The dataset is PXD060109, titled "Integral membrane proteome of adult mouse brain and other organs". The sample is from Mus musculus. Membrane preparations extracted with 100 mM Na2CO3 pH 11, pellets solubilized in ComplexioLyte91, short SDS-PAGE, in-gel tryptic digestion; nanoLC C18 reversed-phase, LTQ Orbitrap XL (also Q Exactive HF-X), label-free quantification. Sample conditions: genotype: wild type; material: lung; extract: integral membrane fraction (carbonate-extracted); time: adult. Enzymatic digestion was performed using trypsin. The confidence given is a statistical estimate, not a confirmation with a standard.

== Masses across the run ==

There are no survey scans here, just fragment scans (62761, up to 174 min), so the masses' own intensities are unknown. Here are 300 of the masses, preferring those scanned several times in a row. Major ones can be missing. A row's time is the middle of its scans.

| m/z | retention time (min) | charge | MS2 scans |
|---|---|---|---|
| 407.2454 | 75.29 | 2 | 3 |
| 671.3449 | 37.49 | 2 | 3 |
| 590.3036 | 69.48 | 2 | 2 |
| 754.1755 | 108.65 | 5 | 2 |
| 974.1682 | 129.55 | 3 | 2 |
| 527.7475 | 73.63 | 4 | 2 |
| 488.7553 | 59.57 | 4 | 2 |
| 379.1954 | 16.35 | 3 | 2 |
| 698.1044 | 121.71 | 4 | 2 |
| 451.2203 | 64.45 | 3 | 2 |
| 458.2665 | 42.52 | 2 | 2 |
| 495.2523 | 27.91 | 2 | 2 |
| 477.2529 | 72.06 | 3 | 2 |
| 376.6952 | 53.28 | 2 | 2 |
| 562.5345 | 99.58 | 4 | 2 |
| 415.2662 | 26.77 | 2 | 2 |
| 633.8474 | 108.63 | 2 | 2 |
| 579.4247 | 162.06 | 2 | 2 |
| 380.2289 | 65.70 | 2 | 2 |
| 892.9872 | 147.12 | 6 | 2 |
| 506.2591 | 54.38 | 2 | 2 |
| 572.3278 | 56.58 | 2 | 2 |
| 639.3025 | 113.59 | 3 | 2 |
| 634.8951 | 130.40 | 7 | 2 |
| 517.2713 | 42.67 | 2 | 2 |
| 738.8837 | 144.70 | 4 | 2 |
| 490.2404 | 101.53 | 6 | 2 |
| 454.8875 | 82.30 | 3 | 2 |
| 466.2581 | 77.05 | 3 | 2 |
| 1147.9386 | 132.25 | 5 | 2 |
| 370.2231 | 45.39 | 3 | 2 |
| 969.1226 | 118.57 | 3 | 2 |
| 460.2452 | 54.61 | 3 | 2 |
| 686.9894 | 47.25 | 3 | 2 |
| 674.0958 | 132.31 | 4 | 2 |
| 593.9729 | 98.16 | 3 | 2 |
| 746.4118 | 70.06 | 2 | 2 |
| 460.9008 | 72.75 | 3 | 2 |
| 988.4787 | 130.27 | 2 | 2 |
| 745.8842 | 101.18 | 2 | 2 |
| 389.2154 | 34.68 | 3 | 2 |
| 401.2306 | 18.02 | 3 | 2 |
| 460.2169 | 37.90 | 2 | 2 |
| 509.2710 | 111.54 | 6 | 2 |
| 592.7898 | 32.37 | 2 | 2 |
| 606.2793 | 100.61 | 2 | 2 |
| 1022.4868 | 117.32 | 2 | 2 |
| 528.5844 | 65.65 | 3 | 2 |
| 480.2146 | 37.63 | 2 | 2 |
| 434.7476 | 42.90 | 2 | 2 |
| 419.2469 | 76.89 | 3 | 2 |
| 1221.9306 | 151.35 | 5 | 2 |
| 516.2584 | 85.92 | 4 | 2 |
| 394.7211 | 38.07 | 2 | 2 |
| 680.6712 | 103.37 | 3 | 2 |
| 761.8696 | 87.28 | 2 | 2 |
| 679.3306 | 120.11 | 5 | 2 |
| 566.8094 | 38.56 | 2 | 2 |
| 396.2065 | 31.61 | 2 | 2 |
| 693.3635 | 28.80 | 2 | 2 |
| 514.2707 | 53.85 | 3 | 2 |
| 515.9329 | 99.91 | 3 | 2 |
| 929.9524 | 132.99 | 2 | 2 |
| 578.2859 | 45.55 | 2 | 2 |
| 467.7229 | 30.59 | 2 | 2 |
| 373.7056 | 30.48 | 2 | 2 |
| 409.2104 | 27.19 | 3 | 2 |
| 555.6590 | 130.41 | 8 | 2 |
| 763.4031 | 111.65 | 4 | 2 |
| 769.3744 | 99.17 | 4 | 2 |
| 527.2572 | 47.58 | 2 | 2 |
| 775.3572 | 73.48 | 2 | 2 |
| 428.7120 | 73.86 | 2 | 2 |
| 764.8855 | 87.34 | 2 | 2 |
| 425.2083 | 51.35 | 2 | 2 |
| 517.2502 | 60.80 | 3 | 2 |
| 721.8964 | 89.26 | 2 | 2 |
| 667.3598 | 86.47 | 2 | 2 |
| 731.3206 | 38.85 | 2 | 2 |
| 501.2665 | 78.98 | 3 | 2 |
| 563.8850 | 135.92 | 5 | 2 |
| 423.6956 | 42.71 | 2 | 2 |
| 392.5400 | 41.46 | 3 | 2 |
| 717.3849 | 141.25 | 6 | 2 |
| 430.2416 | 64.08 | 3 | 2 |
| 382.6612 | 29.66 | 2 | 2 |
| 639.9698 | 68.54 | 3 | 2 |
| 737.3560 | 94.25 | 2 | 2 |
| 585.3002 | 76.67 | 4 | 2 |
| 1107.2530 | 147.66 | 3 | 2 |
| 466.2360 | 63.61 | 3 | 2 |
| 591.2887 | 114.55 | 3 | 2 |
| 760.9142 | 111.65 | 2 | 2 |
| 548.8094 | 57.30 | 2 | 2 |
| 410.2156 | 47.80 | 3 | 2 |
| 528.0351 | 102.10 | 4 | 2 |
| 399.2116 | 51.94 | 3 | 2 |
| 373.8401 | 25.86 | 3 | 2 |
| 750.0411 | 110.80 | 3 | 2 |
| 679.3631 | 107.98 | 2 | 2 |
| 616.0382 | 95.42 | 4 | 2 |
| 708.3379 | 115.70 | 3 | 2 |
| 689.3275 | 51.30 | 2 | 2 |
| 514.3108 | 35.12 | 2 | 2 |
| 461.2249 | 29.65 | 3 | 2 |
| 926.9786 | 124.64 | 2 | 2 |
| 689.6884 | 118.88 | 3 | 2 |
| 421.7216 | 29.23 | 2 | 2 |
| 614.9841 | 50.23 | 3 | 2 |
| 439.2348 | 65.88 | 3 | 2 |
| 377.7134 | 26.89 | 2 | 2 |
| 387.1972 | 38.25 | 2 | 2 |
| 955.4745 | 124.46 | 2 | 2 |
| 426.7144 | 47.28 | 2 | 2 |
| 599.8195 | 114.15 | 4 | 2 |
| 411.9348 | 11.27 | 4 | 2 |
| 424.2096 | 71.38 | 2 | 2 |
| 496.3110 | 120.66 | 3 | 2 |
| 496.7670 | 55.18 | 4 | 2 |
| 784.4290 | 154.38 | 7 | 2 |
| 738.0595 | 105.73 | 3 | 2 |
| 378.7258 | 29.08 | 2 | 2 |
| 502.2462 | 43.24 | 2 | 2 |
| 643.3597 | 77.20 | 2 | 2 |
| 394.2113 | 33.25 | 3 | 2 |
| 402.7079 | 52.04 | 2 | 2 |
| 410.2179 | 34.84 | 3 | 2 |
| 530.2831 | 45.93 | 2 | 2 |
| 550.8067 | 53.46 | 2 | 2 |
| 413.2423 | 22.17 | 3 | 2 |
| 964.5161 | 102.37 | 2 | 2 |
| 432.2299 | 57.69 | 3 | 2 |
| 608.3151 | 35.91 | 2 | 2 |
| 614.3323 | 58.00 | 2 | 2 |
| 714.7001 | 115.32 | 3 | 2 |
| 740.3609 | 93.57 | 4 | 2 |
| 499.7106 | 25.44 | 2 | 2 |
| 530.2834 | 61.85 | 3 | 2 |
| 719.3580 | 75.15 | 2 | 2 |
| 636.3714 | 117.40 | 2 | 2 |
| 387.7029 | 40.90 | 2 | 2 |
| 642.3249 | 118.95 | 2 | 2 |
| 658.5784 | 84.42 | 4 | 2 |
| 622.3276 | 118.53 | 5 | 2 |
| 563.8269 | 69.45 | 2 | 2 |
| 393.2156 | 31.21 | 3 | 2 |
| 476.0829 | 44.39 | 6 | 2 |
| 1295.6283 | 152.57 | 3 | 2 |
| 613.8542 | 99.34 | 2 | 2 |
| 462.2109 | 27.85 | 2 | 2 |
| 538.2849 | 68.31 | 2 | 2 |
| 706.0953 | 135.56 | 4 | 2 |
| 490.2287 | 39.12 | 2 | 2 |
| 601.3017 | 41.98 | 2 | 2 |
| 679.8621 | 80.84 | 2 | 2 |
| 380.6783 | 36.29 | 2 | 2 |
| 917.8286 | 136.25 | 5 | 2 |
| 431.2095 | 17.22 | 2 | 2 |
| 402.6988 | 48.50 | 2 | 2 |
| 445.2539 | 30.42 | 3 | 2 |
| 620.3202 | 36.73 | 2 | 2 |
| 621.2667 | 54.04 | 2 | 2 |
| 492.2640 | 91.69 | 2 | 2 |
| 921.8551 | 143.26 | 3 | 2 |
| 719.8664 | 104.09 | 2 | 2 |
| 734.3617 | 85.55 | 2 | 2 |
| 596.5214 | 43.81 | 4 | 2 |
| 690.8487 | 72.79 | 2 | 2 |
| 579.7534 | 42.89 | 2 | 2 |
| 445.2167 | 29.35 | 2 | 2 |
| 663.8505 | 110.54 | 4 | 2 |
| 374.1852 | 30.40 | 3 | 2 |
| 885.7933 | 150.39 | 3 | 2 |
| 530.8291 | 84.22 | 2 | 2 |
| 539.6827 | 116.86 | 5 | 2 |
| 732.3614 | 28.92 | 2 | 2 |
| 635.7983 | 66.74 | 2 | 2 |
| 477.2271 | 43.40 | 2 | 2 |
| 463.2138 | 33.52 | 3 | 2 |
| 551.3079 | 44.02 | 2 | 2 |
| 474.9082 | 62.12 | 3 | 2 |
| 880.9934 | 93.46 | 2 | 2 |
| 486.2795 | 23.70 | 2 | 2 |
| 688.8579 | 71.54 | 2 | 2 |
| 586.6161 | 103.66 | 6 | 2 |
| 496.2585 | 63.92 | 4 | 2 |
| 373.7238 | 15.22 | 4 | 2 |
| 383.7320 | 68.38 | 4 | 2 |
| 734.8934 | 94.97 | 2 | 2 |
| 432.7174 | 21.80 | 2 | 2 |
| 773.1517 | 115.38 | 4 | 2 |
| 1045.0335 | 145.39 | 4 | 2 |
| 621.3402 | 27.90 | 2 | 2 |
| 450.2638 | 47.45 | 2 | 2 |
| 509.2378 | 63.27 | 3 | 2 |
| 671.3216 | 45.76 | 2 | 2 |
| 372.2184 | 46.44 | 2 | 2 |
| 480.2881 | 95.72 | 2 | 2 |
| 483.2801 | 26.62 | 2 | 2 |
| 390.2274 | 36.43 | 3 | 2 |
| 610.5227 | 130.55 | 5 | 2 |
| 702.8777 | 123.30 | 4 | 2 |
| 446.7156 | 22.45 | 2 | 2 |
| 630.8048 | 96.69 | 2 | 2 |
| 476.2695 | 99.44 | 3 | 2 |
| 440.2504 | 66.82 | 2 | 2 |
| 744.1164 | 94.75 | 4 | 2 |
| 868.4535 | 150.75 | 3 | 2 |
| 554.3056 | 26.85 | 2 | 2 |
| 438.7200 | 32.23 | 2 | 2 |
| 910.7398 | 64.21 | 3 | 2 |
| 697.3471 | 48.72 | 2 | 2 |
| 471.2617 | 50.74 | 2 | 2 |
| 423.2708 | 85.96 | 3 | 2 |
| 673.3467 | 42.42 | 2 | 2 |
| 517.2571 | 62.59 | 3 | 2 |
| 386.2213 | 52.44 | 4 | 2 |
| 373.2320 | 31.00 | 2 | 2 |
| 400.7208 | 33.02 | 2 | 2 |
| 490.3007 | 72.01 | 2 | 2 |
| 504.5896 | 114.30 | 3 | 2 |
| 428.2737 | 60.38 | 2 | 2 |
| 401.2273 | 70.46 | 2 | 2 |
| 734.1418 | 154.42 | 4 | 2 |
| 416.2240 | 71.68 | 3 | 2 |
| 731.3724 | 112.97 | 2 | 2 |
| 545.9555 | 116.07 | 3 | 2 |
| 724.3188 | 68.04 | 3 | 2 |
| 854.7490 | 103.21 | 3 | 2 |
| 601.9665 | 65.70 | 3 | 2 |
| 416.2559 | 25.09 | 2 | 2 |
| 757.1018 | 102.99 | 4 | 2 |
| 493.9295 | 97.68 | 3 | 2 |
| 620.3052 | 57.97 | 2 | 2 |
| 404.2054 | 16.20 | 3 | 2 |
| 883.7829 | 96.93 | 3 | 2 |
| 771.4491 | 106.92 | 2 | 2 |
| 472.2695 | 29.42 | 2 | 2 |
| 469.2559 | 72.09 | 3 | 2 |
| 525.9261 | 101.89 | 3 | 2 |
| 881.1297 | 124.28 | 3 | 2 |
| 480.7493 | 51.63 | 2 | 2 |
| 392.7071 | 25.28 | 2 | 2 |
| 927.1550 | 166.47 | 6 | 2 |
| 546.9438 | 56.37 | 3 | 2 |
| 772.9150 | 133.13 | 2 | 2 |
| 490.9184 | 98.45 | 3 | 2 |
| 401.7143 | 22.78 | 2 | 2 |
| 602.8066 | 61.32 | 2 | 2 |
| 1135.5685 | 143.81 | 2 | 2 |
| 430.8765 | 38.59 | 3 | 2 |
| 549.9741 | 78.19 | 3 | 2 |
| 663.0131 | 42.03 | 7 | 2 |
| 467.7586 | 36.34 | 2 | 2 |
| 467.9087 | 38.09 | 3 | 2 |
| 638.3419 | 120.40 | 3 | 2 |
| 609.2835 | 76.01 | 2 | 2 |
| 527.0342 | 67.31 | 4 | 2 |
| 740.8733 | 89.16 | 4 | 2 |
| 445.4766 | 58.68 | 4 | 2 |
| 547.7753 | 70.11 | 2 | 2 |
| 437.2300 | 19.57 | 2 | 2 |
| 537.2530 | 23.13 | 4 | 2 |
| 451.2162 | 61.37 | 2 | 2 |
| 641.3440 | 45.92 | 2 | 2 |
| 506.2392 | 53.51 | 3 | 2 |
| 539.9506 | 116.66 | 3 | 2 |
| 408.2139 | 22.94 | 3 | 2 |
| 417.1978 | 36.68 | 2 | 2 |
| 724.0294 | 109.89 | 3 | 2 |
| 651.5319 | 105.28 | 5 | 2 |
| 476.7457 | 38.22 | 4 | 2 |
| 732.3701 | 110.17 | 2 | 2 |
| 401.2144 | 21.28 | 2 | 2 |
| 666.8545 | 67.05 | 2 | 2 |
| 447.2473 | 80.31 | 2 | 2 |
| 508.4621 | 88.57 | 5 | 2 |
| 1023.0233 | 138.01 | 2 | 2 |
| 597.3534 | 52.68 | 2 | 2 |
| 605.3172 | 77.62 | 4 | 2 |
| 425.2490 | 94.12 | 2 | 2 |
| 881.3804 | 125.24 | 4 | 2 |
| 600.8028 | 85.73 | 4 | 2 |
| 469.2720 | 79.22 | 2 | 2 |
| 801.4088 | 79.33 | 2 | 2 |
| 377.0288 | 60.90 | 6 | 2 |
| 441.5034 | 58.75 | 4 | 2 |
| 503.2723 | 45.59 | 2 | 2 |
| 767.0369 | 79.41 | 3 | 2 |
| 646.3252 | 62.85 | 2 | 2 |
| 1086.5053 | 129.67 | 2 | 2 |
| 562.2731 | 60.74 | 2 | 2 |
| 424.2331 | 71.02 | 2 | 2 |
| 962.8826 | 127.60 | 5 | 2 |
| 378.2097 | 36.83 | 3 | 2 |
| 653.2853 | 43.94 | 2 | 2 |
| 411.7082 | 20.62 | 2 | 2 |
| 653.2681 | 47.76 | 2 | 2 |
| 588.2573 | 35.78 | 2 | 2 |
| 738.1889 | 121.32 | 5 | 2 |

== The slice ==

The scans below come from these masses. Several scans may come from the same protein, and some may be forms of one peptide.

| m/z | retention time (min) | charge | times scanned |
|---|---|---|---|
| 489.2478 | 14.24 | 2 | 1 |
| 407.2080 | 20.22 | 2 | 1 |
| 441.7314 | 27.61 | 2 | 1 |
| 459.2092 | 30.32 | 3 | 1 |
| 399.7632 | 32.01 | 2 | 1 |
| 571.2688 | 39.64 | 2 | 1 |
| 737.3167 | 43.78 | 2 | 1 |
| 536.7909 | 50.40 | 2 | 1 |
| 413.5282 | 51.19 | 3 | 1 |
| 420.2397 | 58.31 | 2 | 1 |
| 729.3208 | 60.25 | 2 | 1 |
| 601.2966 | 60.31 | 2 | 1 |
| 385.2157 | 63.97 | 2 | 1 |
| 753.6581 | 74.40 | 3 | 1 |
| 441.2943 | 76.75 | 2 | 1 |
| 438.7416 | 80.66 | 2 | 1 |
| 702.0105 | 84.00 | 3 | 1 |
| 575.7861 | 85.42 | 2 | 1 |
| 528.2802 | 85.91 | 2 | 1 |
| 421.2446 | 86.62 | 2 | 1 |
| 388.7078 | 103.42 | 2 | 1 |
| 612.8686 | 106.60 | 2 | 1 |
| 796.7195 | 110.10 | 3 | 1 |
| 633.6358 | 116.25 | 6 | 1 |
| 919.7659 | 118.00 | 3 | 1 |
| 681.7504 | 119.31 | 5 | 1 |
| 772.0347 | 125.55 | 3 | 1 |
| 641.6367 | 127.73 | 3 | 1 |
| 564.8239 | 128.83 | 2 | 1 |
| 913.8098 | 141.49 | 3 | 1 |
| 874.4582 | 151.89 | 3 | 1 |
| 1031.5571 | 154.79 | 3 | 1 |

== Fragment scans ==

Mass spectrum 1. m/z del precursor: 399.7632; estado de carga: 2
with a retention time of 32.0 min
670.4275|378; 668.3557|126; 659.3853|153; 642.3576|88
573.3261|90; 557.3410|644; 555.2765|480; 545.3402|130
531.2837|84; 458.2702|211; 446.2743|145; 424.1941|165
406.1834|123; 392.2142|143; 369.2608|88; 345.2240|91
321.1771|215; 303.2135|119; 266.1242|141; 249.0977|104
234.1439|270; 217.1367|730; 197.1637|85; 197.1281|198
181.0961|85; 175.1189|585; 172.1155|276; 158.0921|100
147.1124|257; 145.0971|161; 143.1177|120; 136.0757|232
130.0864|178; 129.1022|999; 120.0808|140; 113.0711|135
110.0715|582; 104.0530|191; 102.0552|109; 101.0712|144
Proposed sequence: KLVVSPR
Probability correct: 0.99
Protein: Complement factor H (Cfh, P06909)
Fragment annotation: 557.3410 = y5; 175.1189 = y1; 670.4275 = y6; 458.2702 = y4; 158.0921 = y1-NH3

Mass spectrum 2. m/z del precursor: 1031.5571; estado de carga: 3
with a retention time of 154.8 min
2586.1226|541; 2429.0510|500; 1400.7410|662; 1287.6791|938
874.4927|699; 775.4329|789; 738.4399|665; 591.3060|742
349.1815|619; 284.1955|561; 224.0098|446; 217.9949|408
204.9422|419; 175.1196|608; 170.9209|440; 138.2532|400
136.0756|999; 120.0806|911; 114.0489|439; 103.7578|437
Proposed sequence: TDPLVLVFVESLYSQLGQEVVAILESSR as its M+1 isotope
Probability correct: 0.90
Protein: Bifunctional heparan sulfate N-deacetylase/N-sulfotransferase 1 (Ndst1, Q3UHN9)
Fragment annotation: 136.0756 = Y immonium; 1287.6791 = y12; 120.0806 = F immonium; 775.4329 = y7; 591.3060 = y5; 874.4927 = y8; 738.4399 = b7; 349.1815 = y3; 175.1196 = y1; 284.1955 = int. VAI

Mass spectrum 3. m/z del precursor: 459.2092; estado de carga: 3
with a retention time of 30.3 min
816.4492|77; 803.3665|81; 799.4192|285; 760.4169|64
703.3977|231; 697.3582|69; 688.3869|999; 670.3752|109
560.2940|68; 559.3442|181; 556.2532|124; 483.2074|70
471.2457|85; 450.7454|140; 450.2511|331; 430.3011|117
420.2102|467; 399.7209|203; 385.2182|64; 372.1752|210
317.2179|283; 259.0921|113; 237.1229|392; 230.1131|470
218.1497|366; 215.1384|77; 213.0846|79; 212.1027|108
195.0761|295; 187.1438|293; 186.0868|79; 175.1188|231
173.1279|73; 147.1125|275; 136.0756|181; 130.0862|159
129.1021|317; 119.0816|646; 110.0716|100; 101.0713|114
Proposed sequence: TYGQNDHTHFR
Probability correct: 0.90
Protein: Metal cation symporter ZIP8 (Slc39a8, Q91W10)
Fragment annotation: 237.1229 = a2; 175.1188 = y1; 136.0756 = Y immonium; 556.2532 = y9++; 101.0713 = Q immonium; 110.0716 = H immonium; 697.3582 = y5; 560.2940 = y4

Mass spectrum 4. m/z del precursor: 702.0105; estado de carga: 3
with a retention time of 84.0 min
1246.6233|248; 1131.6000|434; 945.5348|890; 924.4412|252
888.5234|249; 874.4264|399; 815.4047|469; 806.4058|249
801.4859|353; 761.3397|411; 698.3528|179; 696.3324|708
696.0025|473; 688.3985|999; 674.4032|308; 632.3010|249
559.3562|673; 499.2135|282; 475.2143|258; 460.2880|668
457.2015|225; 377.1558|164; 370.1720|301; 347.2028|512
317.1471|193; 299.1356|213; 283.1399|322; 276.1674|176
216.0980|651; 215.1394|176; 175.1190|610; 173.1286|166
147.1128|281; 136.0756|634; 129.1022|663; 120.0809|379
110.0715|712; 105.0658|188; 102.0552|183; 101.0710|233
Proposed sequence: SQTASPGQTN(+0.98)GEGSLEVLATR
Probability correct: 0.98
Protein: PDZ and LIM domain protein 2 (Pdlim2, Q8R1G6)
Fragment annotation: 688.3985 = y6; 945.5348 = y9; 696.3324 = precursor-NH3+++; 559.3562 = y5; 460.2880 = y4; 216.0980 = b2; 175.1190 = y1; 347.2028 = y3; 696.0025 = precursor-H2O+++; 815.4047 = y16++; 1131.6000 = y11; 801.4859 = y7; 283.1399 = int. PGQ; 370.1720 = b4-H2O; 499.2135 = int. PGQTN(+0.98); 475.2143 = b5; 888.5234 = y8; 806.4058 = y16-H2O++; 1246.6233 = y12; 101.0710 = Q immonium; 457.2015 = b5-H2O; 299.1356 = b3-H2O; 317.1471 = b3; 102.0552 = E immonium; 276.1674 = y2

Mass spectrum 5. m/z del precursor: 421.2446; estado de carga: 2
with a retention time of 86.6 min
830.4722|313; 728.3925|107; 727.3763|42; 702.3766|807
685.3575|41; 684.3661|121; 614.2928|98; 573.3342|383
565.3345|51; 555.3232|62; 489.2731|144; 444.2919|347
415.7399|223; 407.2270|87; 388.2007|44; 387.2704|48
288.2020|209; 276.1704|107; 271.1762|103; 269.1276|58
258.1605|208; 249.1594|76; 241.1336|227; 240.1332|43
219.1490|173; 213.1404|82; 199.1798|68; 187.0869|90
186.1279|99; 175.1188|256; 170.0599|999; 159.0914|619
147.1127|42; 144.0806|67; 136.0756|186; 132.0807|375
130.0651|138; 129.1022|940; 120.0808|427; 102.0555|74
Proposed sequence: LGLYTFK
Probability correct: 0.90
Protein: Bifunctional heparan sulfate N-deacetylase/N-sulfotransferase 1 (Ndst1, Q3UHN9)
Fragment annotation: 129.1022 = y1-H2O; 120.0808 = F immonium; 136.0756 = Y immonium; 276.1704 = y2-H2O; 728.3925 = y6; 147.1127 = y1
Likely co-fragmented peptide: WVFKEEGVLR [z=3] - 175.1188 = y1; 288.2020 = y2; 387.2704 = y3; 444.2919 = y4; 573.3342 = y5; 702.3766 = y6; 830.4722 = y7

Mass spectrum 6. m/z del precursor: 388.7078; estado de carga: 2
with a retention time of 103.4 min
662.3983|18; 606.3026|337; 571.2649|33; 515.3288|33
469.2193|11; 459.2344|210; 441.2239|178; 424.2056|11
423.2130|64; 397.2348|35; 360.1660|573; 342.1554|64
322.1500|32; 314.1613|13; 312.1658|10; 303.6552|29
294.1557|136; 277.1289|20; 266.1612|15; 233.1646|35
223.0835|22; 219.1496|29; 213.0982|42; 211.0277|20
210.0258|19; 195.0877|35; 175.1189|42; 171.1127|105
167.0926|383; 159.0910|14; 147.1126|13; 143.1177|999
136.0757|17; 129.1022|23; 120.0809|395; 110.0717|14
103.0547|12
Proposed sequence: VAKC(+57.02)NGK
Probability correct: 0.50
Could also be: anything else - 0.50
Protein: Solute carrier family 22 member 3 (Slc22a3, Q9WTW5), if the peptide is right
Fragment annotation: 143.1177 = a2; 606.3026 = y5; 459.2344 = b4; 441.2239 = b4-H2O; 171.1127 = b2; 303.6552 = y5++; 129.1022 = y1-H2O; 147.1126 = y1

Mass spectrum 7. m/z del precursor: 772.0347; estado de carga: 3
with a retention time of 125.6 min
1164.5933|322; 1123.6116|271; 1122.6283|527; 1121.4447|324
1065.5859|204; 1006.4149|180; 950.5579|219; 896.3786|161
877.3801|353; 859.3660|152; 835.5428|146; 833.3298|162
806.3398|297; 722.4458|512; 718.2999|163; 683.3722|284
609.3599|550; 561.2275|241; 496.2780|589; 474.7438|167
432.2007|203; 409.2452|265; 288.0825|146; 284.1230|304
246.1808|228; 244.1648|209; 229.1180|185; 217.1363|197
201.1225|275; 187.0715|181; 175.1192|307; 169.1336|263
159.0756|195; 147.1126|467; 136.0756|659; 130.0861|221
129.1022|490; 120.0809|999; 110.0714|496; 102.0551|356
Proposed sequence: FFHTGTDAEDAGDDLLLSYVK
Probability correct: 0.99
Protein: Bifunctional heparan sulfate N-deacetylase/N-sulfotransferase 1 (Ndst1, Q3UHN9)
Fragment annotation: 120.0809 = F immonium; 136.0756 = Y immonium; 496.2780 = y4; 609.3599 = y5; 722.4458 = y6; 110.0714 = H immonium; 129.1022 = y1-H2O; 147.1126 = y1; 102.0551 = E immonium; 877.3801 = b8; 1121.4447 = b10; 806.3398 = b7; 201.1225 = int. LS; 409.2452 = y3; 561.2275 = b10++; 246.1808 = y2; 130.0861 = y1-NH3; 950.5579 = y8; 1065.5859 = y9; 432.2007 = b3; 159.0756 = int. TG; 229.1180 = int. DL; 187.0715 = int. DA; 1006.4149 = b9; 859.3660 = b8-H2O; 835.5428 = y7; 288.0825 = int. GDD

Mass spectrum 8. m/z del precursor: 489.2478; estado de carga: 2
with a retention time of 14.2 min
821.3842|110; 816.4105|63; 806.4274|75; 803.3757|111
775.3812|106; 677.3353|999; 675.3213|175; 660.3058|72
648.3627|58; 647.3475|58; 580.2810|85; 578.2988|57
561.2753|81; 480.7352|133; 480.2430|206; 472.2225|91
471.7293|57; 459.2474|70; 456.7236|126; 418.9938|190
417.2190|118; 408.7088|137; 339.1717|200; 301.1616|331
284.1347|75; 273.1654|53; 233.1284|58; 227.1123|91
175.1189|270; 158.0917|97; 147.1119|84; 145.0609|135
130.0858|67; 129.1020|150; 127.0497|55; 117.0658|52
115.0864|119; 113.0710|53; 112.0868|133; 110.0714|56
Proposed sequence: GSRPYNQR
Probability correct: 0.99
Protein: Plasmolipin (Pllp, Q9DCU2)
Fragment annotation: 677.3353 = y5; 301.1616 = b3; 175.1189 = y1; 480.2430 = precursor-H2O++; 339.1717 = y5++; 675.3213 = b6; 408.7088 = y6-NH3++; 145.0609 = b2; 480.7352 = precursor-NH3++; 112.0868 = R-NH3 immonium; 417.2190 = y3; 803.3757 = b7; 775.3812 = a7; 158.0917 = y1-NH3; 580.2810 = y4; 561.2753 = b5; 284.1347 = b3-NH3; 660.3058 = y5-NH3; 816.4105 = y6-NH3; 127.0497 = b2-H2O; 273.1654 = a3; 117.0658 = a2

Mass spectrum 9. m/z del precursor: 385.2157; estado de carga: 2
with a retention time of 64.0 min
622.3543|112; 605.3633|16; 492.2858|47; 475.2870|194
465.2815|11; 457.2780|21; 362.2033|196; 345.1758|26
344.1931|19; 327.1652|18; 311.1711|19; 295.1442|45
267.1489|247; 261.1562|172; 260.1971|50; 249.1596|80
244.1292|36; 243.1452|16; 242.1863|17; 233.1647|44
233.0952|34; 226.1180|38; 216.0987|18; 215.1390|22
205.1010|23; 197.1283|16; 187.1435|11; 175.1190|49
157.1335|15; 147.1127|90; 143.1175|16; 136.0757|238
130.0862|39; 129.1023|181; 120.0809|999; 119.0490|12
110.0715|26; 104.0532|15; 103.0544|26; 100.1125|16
Proposed sequence: FLFTGGK
Probability correct: 0.95
Protein: Histocompatibility 2, D region locus 1 (H2-D1, G3UZP7)
Fragment annotation: 120.0809 = F immonium; 362.2033 = y4; 129.1023 = y1-H2O; 261.1562 = b2; 622.3543 = y6; 147.1127 = y1; 233.1647 = a2; 130.0862 = y1-NH3; 244.1292 = y3-NH3; 345.1758 = y4-NH3; 344.1931 = y4-H2O; 216.0987 = int. TGG; 243.1452 = b2-H2O

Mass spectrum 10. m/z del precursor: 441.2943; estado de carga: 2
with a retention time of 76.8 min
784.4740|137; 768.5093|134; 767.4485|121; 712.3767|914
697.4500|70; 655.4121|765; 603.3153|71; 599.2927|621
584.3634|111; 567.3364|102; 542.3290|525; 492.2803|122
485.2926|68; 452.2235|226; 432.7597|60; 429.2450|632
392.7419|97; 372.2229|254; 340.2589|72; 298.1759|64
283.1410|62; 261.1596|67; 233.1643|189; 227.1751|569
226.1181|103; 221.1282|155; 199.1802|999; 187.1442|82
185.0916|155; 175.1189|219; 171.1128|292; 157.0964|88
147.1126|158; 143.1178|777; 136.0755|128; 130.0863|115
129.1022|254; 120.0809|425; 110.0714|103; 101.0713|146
Proposed sequence: LLIIGPQK
Probability correct: 0.99
Protein: Bifunctional heparan sulfate N-deacetylase/N-sulfotransferase 1 (Ndst1, Q3UHN9)
Fragment annotation: 199.1802 = a2; 143.1178 = int. IG-CO; 655.4121 = y6; 429.2450 = y4; 227.1751 = b2; 542.3290 = y5; 171.1128 = int. IG; 129.1022 = y1-H2O; 372.2229 = y3; 147.1126 = y1; 101.0713 = Q immonium; 130.0863 = y1-NH3; 226.1181 = int. PQ; 340.2589 = b3; 283.1410 = int. GPQ

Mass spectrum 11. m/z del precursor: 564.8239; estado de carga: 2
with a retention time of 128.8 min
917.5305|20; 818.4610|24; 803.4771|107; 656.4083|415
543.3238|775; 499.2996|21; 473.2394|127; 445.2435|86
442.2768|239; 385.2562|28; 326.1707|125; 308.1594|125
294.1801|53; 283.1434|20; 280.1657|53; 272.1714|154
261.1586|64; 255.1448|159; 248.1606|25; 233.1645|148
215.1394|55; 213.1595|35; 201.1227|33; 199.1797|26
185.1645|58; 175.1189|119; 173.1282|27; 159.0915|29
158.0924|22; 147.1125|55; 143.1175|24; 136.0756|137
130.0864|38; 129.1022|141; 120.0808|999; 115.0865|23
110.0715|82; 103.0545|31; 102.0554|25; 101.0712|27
Proposed sequence: (-17.03)-QTLFITGLPR
Probability correct: 0.99
Protein: Mechanosensitive cation channel TMEM63A (Tmem63a, Q91YT8)
Fragment annotation: 120.0808 = F immonium; 543.3238 = y5; 656.4083 = y6; 442.2768 = y4; 255.1448 = y2-NH3; 272.1714 = y2; 233.1645 = int. LF-CO; 473.2394 = b4; 326.1707 = b3; 308.1594 = b3-H2O; 175.1189 = y1; 803.4771 = y7; 445.2435 = a4; 261.1586 = int. LF; 215.1394 = int. TL; 385.2562 = y3; 101.0712 = Q immonium; 158.0924 = y1-NH3

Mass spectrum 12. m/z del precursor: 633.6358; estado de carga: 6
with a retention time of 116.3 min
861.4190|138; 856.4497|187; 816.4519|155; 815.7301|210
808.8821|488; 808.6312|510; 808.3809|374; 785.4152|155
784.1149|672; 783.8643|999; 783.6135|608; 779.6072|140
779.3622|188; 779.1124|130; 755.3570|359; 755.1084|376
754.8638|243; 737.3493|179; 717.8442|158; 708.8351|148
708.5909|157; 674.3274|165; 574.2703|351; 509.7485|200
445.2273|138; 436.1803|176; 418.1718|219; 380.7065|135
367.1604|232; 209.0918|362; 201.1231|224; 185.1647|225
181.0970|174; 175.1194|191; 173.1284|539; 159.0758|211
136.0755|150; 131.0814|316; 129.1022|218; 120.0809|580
Proposed sequence: unidentified

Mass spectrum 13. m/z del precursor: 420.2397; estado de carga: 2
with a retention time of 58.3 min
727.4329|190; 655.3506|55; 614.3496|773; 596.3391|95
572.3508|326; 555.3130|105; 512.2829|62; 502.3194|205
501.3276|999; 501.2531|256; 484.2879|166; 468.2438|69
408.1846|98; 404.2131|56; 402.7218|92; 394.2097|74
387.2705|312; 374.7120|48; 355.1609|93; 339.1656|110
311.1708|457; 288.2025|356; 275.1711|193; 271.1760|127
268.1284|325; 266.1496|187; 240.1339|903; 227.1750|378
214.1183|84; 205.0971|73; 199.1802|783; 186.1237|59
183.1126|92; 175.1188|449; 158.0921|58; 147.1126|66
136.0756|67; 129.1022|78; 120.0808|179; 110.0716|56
Proposed sequence: unknown

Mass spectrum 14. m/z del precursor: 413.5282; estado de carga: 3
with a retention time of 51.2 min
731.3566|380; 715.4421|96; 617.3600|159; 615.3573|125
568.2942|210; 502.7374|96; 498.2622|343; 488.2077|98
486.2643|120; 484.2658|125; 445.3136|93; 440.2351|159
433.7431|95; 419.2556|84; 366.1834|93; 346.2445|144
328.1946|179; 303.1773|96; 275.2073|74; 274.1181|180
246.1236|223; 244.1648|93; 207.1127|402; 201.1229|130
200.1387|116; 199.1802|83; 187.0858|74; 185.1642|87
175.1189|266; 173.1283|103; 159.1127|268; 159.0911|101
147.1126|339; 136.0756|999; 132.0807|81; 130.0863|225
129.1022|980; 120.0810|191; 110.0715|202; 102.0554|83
Proposed sequence: AYSWYQHQR
Probability correct: 0.99
Protein: Bifunctional heparan sulfate N-deacetylase/N-sulfotransferase 1 (Ndst1, Q3UHN9) (or a close relative)
Fragment annotation: 136.0756 = Y immonium; 207.1127 = a2; 731.3566 = y5; 175.1189 = y1; 568.2942 = y4; 110.0715 = H immonium; 440.2351 = y3; 159.0911 = W immonium; 502.7374 = y7++; 303.1773 = y2; 366.1834 = y5++

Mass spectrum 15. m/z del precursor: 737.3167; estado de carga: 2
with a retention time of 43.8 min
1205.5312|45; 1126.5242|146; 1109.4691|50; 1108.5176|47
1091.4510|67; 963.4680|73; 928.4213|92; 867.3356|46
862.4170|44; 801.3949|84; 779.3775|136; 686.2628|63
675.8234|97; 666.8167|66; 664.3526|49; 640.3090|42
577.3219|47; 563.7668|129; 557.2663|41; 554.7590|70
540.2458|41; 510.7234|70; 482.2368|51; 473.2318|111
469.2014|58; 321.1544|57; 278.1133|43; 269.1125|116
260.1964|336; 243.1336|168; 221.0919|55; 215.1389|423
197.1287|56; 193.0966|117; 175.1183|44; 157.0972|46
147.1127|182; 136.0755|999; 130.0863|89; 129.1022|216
Proposed sequence: GVGSNAATSQM(+15.99)AGGYS
Probability correct: 0.60
Could also be: anything else - 0.40
Protein: Plasmolipin (Pllp, Q9DCU2), if the peptide is right
Fragment annotation: 136.0755 = Y immonium; 129.1022 = a2; 269.1125 = y2; 469.2014 = b6-NH3; 157.0972 = b2; 1205.5312 = b14; 278.1133 = int. GGY; 640.3090 = b8-H2O; 540.2458 = b7-NH3; 557.2663 = b7

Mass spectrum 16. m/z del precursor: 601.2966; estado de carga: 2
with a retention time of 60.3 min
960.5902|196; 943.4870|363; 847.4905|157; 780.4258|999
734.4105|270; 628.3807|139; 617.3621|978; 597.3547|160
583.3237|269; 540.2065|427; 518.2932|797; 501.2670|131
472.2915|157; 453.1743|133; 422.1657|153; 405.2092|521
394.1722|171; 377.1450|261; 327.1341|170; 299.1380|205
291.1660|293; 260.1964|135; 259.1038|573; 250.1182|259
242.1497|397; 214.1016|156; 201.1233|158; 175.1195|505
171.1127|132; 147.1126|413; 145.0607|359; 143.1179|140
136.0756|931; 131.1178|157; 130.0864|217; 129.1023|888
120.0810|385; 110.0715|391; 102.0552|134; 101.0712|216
Proposed sequence: SGNYYVLNGSK
Probability correct: 0.99
Protein: Short/branched chain specific acyl-CoA dehydrogenase, mitochondrial (Acadsb, Q9DBL1)
Fragment annotation: 780.4258 = y7; 617.3621 = y6; 136.0756 = Y immonium; 129.1023 = y1-H2O; 518.2932 = y5; 259.1038 = b3; 405.2092 = y4; 147.1126 = y1; 943.4870 = y8; 145.0607 = b2; 291.1660 = y3; 130.0864 = y1-NH3; 299.1380 = int. YY-CO; 394.1722 = a4; 327.1341 = int. YY; 422.1657 = b4; 501.2670 = y5-NH3

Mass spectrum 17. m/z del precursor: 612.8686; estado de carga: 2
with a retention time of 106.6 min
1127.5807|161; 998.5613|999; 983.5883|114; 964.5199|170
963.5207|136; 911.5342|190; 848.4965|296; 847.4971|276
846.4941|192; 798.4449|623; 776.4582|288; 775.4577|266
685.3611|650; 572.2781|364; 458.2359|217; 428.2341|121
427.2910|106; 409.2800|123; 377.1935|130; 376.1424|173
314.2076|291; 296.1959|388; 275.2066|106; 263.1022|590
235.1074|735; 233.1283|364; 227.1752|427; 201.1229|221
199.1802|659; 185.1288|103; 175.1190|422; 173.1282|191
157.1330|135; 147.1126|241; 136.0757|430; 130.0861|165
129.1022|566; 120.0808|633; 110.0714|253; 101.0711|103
Proposed sequence: ILSILINPADR
Probability correct: 0.99
Protein: Bifunctional heparan sulfate N-deacetylase/N-sulfotransferase 1 (Ndst1, Q3UHN9)
Fragment annotation: 998.5613 = y9; 199.1802 = a2; 685.3611 = y6; 798.4449 = y7; 227.1752 = b2; 175.1190 = y1; 296.1959 = b3-H2O; 572.2781 = y5; 314.2076 = b3; 201.1229 = int. LS; 458.2359 = y4; 173.1282 = int. LS-CO; 911.5342 = y8; 409.2800 = b4-H2O; 427.2910 = b4

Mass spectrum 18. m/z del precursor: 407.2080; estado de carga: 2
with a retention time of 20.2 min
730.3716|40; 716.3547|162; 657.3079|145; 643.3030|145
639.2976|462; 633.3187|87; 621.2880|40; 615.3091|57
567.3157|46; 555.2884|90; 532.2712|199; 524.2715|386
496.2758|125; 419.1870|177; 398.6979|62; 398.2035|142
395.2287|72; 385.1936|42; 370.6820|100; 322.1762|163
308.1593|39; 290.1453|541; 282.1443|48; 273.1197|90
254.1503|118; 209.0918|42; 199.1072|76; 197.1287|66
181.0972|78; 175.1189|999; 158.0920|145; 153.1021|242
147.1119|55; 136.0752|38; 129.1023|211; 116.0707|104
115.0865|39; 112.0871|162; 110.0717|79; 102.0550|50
Proposed sequence: unknown

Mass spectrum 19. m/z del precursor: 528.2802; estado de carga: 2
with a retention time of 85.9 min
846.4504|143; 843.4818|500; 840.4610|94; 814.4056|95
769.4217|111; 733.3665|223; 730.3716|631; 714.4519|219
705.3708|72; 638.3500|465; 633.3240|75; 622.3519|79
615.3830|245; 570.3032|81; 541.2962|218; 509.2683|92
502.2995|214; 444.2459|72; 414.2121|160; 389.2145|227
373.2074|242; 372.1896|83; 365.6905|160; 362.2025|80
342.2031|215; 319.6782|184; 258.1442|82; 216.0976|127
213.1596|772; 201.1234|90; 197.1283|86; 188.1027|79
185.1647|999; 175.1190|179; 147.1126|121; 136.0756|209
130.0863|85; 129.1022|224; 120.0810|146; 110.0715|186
Compared with scan 9, the neutral mass is about 286.13 Da heavier. The peaks in common include that scan's y1, y4 and y6.
Proposed sequence: NTAFLFTGGK
Probability correct: 0.90
Protein: Histocompatibility 2, D region locus 1 (H2-D1, G3UZP7)
Fragment annotation: 129.1022 = y1-H2O; 120.0810 = F immonium; 216.0976 = b2; 147.1126 = y1; 769.4217 = y7; 840.4610 = y8; 509.2683 = y5; 130.0863 = y1-NH3; 362.2025 = y4; 188.1027 = a2; 622.3519 = y6
Likely co-fragmented peptide: YLHVGYIVPPAPEK [z=3] - 373.2074 = y3; 414.2121 = b3; 444.2459 = y4; 541.2962 = y5; 570.3032 = b5; 638.3500 = y6; 733.3665 = b6; 846.4504 = b7

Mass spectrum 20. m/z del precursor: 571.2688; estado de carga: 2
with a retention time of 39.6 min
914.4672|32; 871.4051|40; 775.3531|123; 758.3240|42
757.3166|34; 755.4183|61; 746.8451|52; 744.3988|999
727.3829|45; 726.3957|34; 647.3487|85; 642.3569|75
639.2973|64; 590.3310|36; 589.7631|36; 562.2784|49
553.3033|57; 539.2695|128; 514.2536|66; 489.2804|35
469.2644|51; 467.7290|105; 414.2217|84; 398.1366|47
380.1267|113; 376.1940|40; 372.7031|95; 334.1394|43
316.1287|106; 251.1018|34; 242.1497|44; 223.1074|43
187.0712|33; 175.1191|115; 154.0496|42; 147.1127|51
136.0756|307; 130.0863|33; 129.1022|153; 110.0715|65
Proposed sequence: YSM(+15.99)PGTLNSR
Probability correct: 0.99
Protein: PDZ and LIM domain protein 2 (Pdlim2, Q8R1G6)
Fragment annotation: 744.3988 = y7; 136.0756 = Y immonium; 539.2695 = precursor-CH4SO++; 175.1191 = y1; 380.1267 = b3-H2O; 372.7031 = y7++; 647.3487 = y6; 398.1366 = b3; 727.3829 = y7-NH3; 223.1074 = a2; 334.1394 = b3-CH4SO; 376.1940 = y3; 590.3310 = y5; 489.2804 = y4; 251.1018 = b2; 726.3957 = y7-H2O; 914.4672 = y9-CH4SO

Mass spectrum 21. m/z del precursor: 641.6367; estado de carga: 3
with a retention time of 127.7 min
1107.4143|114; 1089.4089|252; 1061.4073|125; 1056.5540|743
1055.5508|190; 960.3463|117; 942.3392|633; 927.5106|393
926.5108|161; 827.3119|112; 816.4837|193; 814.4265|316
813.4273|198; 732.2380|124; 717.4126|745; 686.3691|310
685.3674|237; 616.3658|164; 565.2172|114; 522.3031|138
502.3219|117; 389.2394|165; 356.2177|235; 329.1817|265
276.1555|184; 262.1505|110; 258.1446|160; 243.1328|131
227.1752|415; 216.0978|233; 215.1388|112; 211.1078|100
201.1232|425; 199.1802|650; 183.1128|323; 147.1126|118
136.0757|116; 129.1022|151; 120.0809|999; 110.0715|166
Proposed sequence: EVGC(+57.02)HFDDFVTNLIEK
Probability correct: 0.99
Protein: Sterol O-acyltransferase 1 (Soat1, Q61263)
Fragment annotation: 120.0809 = F immonium; 717.4126 = y6; 942.3392 = b8-H2O; 201.1232 = a2; 329.1817 = int. TNL; 1089.4089 = b9-H2O; 216.0978 = int. TN; 816.4837 = y7; 276.1555 = y2; 110.0715 = H immonium; 389.2394 = y3; 616.3658 = y5; 258.1446 = a3; 129.1022 = y1-H2O; 243.1328 = int. IE; 147.1126 = y1; 960.3463 = b8; 502.3219 = y4; 1107.4143 = b9; 565.2172 = b5-H2O; 215.1388 = int. IE-CO; 827.3119 = b7-H2O; 211.1078 = b2-H2O
Likely co-fragmented peptide: LLELQYFISR [z=2] - 227.1752 = b2; 262.1505 = y2; 356.2177 = b3; 522.3031 = y4; 685.3674 = y5; 813.4273 = y6; 926.5108 = y7; 1055.5508 = y8

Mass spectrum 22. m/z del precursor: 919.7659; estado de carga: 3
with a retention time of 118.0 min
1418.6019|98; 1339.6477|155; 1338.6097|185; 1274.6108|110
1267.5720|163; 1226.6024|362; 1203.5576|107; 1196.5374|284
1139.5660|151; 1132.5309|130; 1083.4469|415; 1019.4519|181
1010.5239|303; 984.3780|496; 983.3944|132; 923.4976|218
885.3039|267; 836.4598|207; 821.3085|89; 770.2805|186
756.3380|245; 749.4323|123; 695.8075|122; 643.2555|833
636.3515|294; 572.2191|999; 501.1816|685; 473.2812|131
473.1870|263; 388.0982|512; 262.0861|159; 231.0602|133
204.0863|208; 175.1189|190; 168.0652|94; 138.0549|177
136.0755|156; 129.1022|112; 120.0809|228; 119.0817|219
Proposed sequence: TC(+57.02)SASDIHIDNGFLSESSSIYALNR
Probability correct: 0.90
Protein: Complement factor H (Cfh, P06909)
Fragment annotation: 1226.6024 = y11; 1010.5239 = y9; 636.3515 = y5; 120.0809 = F immonium; 923.4976 = y8; 836.4598 = y7; 175.1189 = y1; 262.0861 = b2; 136.0755 = Y immonium; 1139.5660 = y10; 473.2812 = y4; 749.4323 = y6; 1418.6019 = b13

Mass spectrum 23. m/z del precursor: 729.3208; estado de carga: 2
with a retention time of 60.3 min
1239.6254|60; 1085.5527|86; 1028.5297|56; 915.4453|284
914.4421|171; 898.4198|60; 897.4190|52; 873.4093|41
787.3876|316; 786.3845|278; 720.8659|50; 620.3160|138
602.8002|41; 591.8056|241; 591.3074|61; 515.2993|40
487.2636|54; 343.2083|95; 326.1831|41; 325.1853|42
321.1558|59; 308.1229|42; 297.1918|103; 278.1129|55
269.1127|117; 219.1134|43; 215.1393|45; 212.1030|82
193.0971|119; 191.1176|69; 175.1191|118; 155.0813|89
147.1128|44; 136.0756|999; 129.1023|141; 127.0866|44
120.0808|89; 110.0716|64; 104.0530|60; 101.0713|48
Proposed sequence: GVGSNAATSQMAGGYS
Probability correct: 0.60
Could also be: anything else - 0.40
Protein: Plasmolipin (Pllp, Q9DCU2), if the peptide is right
Fragment annotation: 136.0756 = Y immonium; 129.1023 = a2; 269.1127 = y2; 104.0530 = M immonium; 278.1129 = int. GGY; 101.0713 = Q immonium; 308.1229 = y3-H2O; 873.4093 = b10
Likely co-fragmented peptide: AFGPGLQGGNAGSPAR [z=2] - 175.1191 = y1; 219.1134 = b2; 343.2083 = y3; 487.2636 = y5; 786.3845 = y9; 914.4421 = y10

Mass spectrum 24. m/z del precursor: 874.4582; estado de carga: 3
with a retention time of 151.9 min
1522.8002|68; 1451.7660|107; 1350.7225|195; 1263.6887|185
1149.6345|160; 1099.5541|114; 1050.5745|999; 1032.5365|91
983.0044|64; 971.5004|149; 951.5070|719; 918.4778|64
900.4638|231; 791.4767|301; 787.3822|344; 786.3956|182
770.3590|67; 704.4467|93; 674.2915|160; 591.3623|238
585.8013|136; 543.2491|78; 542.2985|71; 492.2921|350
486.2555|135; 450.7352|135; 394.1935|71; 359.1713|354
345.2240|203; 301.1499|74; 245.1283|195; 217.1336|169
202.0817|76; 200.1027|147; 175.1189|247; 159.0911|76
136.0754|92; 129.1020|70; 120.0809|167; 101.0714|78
Proposed sequence: unassigned

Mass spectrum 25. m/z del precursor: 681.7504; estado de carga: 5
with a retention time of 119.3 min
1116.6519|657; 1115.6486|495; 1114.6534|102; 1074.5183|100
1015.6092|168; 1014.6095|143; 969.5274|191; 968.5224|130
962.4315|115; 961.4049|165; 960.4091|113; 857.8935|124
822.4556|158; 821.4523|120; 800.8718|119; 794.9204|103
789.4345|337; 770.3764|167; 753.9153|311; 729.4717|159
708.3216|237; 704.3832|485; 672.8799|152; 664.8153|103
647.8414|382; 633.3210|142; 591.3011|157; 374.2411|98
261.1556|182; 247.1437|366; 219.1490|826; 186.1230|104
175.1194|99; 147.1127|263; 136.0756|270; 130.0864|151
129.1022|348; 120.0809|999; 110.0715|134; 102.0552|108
Proposed sequence: GKAEAADLRPGDIIVAINGQSAENMLHAEAQSK
Probability correct: 0.90
Protein: PDZ and LIM domain protein 2 (Pdlim2, Q8R1G6)
Fragment annotation: 120.0809 = b3-H2O++; 704.3832 = b14++; 647.8414 = b13++; 129.1022 = y1-H2O; 789.4345 = b16++; 753.9153 = b15++; 147.1127 = y1; 770.3764 = y7; 591.3011 = b12++; 130.0864 = y1-NH3; 633.3210 = y6; 110.0715 = H immonium; 857.8935 = y16++; 800.8718 = y15++; 102.0552 = E immonium; 186.1230 = b2; 664.8153 = y12++

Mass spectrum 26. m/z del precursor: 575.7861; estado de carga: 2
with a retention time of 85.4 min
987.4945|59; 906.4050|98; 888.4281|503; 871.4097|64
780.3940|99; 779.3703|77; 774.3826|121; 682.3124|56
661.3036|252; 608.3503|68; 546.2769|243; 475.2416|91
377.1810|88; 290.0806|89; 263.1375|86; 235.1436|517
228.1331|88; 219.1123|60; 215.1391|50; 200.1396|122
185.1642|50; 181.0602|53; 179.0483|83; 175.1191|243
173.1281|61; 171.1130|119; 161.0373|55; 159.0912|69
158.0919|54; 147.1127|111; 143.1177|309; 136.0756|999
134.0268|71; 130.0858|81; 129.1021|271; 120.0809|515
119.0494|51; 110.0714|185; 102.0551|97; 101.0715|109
Proposed sequence: YVNLDAWNR
Probability correct: 0.99
Protein: Bifunctional heparan sulfate N-deacetylase/N-sulfotransferase 1 (Ndst1, Q3UHN9)
Fragment annotation: 136.0756 = Y immonium; 235.1436 = a2; 888.4281 = y7; 661.3036 = y5; 546.2769 = y4; 175.1191 = y1; 200.1396 = int. NL-CO; 774.3826 = y6; 475.2416 = y3; 228.1331 = int. NL; 377.1810 = b3; 263.1375 = b2; 159.0912 = W immonium; 871.4097 = y7-NH3; 987.4945 = y8; 158.0919 = y1-NH3

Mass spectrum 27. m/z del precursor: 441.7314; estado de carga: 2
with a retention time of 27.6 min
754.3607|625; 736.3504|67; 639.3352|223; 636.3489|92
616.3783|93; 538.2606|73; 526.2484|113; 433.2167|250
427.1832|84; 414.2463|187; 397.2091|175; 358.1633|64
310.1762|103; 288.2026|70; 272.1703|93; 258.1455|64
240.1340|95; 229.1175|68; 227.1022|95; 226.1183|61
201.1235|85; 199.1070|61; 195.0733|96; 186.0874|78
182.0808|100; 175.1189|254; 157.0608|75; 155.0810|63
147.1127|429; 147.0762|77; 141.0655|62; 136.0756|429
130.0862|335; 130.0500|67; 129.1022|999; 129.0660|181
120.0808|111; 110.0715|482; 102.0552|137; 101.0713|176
Proposed sequence: KDIESYK
Probability correct: 0.99
Protein: Golgi SNAP receptor complex member 1 (Gosr1, O88630)
Fragment annotation: 129.1022 = y1-H2O; 754.3607 = y6; 136.0756 = Y immonium; 147.1127 = y1; 130.0862 = y1-NH3; 433.2167 = precursor-NH3++; 639.3352 = y5; 397.2091 = y3; 102.0552 = E immonium; 526.2484 = y4; 310.1762 = y2; 227.1022 = b2-NH3; 201.1235 = int. DI-CO; 229.1175 = int. DI; 736.3504 = b6; 358.1633 = int. DIE; 226.1183 = b2-H2O

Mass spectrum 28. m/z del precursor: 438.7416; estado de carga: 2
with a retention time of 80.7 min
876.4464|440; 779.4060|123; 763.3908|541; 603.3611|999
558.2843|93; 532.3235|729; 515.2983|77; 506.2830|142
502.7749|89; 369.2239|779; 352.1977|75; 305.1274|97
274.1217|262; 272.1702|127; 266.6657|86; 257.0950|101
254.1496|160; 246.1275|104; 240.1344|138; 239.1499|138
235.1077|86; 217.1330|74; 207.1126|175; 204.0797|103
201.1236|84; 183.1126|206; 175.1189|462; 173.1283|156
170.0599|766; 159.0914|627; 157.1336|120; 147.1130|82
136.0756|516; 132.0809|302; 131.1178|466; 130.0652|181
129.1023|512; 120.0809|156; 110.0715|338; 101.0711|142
Proposed sequence: LC(+57.02)APLFR
Probability correct: 0.99
Protein: Sterol O-acyltransferase 1 (Soat1, Q61263)
Fragment annotation: 603.3611 = y5; 532.3235 = y4; 763.3908 = y6; 175.1189 = y1; 274.1217 = b2; 120.0809 = F immonium; 246.1275 = a2; 266.6657 = y4++; 515.2983 = y4-NH3

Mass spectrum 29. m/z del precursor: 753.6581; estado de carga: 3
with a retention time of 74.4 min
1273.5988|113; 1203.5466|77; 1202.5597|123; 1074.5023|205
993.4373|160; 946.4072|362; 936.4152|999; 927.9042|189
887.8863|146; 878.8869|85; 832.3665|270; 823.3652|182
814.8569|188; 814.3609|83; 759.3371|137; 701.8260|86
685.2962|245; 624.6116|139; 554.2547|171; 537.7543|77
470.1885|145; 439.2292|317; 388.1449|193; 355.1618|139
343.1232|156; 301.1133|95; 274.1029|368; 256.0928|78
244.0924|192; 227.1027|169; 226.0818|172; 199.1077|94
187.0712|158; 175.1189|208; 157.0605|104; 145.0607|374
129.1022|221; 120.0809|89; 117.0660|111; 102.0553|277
Proposed sequence: SGENPEQDEAQKNFMDTYR
Probability correct: 0.99
Protein: Sterol O-acyltransferase 1 (Soat1, Q61263)
Fragment annotation: 936.4152 = y15++; 145.0607 = b2; 274.1029 = b3; 946.4072 = y7; 439.2292 = y3; 102.0553 = E immonium; 832.3665 = y6; 685.2962 = y5; 175.1189 = y1; 1074.5023 = y8; 388.1449 = b4; 244.0924 = int. EN; 927.9042 = y15-NH3++; 814.8569 = y13-NH3++; 823.3652 = y13++; 226.0818 = int. EN-H2O; 554.2547 = y4; 227.1027 = int. PE; 993.4373 = y16++; 187.0712 = int. GE; 887.8863 = y14++; 470.1885 = int. ENPE; 355.1618 = int. PEQ; 759.3371 = y12++; 1202.5597 = y9; 1273.5988 = y10; 117.0660 = a2; 301.1133 = int. GEN; 199.1077 = int. PE-CO; 120.0809 = F immonium; 701.8260 = y11++; 878.8869 = y14-H2O++; 814.3609 = y6-H2O; 256.0928 = b3-H2O; 537.7543 = y8++

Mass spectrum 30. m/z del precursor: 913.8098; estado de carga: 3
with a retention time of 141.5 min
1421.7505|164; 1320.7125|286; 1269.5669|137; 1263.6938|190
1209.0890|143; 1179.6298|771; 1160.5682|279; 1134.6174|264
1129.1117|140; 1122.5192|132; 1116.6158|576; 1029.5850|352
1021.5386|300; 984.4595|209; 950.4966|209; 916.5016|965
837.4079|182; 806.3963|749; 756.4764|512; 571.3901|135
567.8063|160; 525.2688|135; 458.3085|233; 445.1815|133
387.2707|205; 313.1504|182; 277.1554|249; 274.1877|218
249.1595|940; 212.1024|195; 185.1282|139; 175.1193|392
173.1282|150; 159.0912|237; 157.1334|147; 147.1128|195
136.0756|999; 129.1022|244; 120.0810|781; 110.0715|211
Proposed sequence: no reliable match

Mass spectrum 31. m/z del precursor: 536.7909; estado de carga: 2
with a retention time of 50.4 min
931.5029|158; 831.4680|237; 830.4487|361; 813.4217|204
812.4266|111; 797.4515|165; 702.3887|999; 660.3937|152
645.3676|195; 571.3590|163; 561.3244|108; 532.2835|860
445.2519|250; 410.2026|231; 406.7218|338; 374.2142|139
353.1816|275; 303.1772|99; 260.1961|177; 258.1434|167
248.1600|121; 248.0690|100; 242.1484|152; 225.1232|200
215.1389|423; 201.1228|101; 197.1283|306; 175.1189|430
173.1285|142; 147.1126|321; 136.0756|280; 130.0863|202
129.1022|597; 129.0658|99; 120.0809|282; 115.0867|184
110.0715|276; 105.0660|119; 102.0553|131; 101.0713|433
Proposed sequence: ELQGLSAAQR
Probability correct: 0.99
Protein: Transmembrane channel-like protein 6 (Tmc6, Q7TN60)
Fragment annotation: 702.3887 = y7; 532.2835 = y5; 101.0713 = Q immonium; 175.1189 = y1; 215.1389 = a2; 830.4487 = y8; 406.7218 = y8-H2O++; 353.1816 = b3-H2O; 445.2519 = y4; 410.2026 = b4-H2O; 813.4217 = y8-NH3; 225.1232 = b2-H2O; 645.3676 = y6; 258.1434 = int. GLS; 242.1484 = int. LQ; 173.1285 = int. LS-CO; 374.2142 = y3; 102.0553 = a1; 201.1228 = int. LS; 303.1772 = y2

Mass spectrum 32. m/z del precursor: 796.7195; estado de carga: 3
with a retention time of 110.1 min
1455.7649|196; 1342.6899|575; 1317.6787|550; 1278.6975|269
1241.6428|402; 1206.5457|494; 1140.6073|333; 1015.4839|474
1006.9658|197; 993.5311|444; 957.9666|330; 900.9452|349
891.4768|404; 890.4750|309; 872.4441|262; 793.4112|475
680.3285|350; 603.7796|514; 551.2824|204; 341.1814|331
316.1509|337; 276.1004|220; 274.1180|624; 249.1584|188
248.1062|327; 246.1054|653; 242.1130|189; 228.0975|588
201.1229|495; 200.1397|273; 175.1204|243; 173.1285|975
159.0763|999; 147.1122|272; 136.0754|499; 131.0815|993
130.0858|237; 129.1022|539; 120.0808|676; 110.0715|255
Proposed sequence: SASLDNGGC(+57.02)ALTTFSILEEM(+15.99)KK
Probability correct: 0.99
Protein: Sterol O-acyltransferase 1 (Soat1, Q61263)
Fragment annotation: 159.0763 = b2; 131.0815 = a2; 173.1285 = int. SL-CO; 120.0808 = F immonium; 246.1054 = b3; 228.0975 = b3-H2O; 1342.6899 = y11; 129.1022 = y1-H2O; 201.1229 = int. SL; 793.4112 = y6; 1015.4839 = y18++; 993.5311 = y8; 1241.6428 = y10; 680.3285 = y5; 900.9452 = y16++; 316.1509 = int. SLD; 1140.6073 = y9; 341.1814 = b4-H2O; 957.9666 = y17++; 147.1122 = y1; 1278.6975 = y11-CH4SO; 872.4441 = y15++; 130.0858 = y1-NH3; 551.2824 = y4; 1006.9658 = y18-NH3++; 1455.7649 = y12

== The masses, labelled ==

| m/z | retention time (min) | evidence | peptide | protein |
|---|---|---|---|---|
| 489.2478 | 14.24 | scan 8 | GSRPYNQR | Pllp |
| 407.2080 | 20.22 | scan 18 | unassigned | - |
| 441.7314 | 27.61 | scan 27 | KDIESYK | Gosr1 |
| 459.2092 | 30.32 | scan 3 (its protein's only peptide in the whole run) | TYGQNDHTHFR | Slc39a8 (rests on one peptide) |
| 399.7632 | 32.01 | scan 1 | KLVVSPR | Cfh |
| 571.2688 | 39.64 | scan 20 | YSM(+15.99)PGTLNSR | Pdlim2 |
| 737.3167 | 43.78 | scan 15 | GVGSNAATSQM(+15.99)AGGYS (uncertain) | Pllp, if the peptide is right |
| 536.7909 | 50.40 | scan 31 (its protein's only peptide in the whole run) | ELQGLSAAQR | Tmc6 (rests on one peptide) |
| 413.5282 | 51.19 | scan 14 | AYSWYQHQR | Ndst1 (or a close relative) |
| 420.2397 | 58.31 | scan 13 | unassigned | - |
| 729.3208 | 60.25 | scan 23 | GVGSNAATSQMAGGYS (uncertain) | Pllp, if the peptide is right |
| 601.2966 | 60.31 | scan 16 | SGNYYVLNGSK | Acadsb |
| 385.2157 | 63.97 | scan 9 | FLFTGGK | H2-D1 |
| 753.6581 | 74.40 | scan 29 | SGENPEQDEAQKNFMDTYR | Soat1 |
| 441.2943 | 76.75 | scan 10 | LLIIGPQK | Ndst1 |
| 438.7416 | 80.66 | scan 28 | LC(+57.02)APLFR | Soat1 |
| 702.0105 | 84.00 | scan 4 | SQTASPGQTN(+0.98)GEGSLEVLATR | Pdlim2 |
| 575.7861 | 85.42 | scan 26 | YVNLDAWNR | Ndst1 |
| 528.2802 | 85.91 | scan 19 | NTAFLFTGGK | H2-D1 |
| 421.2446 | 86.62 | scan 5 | LGLYTFK | Ndst1 |
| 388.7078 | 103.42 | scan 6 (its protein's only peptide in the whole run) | VAKC(+57.02)NGK (uncertain) | Slc22a3, if the peptide is right (rests on one peptide) |
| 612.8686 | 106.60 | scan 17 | ILSILINPADR | Ndst1 |
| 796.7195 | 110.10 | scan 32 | SASLDNGGC(+57.02)ALTTFSILEEM(+15.99)KK | Soat1 |
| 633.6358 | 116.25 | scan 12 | unassigned | - |
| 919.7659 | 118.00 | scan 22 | TC(+57.02)SASDIHIDNGFLSESSSIYALNR | Cfh |
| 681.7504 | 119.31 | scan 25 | GKAEAADLRPGDIIVAINGQSAENMLHAEAQSK | Pdlim2 |
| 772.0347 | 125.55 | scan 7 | FFHTGTDAEDAGDDLLLSYVK | Ndst1 |
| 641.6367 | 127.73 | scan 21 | EVGC(+57.02)HFDDFVTNLIEK | Soat1 |
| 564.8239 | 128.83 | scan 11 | (-17.03)-QTLFITGLPR | Tmem63a |
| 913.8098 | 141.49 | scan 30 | unassigned | - |
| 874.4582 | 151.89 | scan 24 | unassigned | - |
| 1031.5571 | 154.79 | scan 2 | TDPLVLVFVESLYSQLGQEVVAILESSR as its M+1 isotope | Ndst1 |

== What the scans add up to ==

- Scans 1 and 22: 2 peptides of Complement factor H (Cfh, P06909). These scans cover residues 447-471 and 577-583 of its 1234 residues.
- Scans 2, 5, 7, 10, 14, 17 and 26: 7 peptides of Bifunctional heparan sulfate N-deacetylase/N-sulfotransferase 1 (Ndst1, Q3UHN9). These scans cover residues 81-108, 144-152, 362-382, 538-544, 607-614 and 699-718 of its 882 residues. 1 of the peptides could also come from a close relative.
- Scans 4, 20 and 25: 3 peptides of PDZ and LIM domain protein 2 (Pdlim2, Q8R1G6). These scans cover residues 36-68, 83-103 and 339-348 of its 349 residues.
- Scans 9 and 19: 2 peptides of Histocompatibility 2, D region locus 1 (H2-D1, G3UZP7). These scans cover residues 336-345 of its 380 residues.
- Scans 21, 28, 29 and 32: 4 peptides of Sterol O-acyltransferase 1 (Soat1, Q61263). These scans cover residues 10-28, 58-95 and 334-340 of its 540 residues.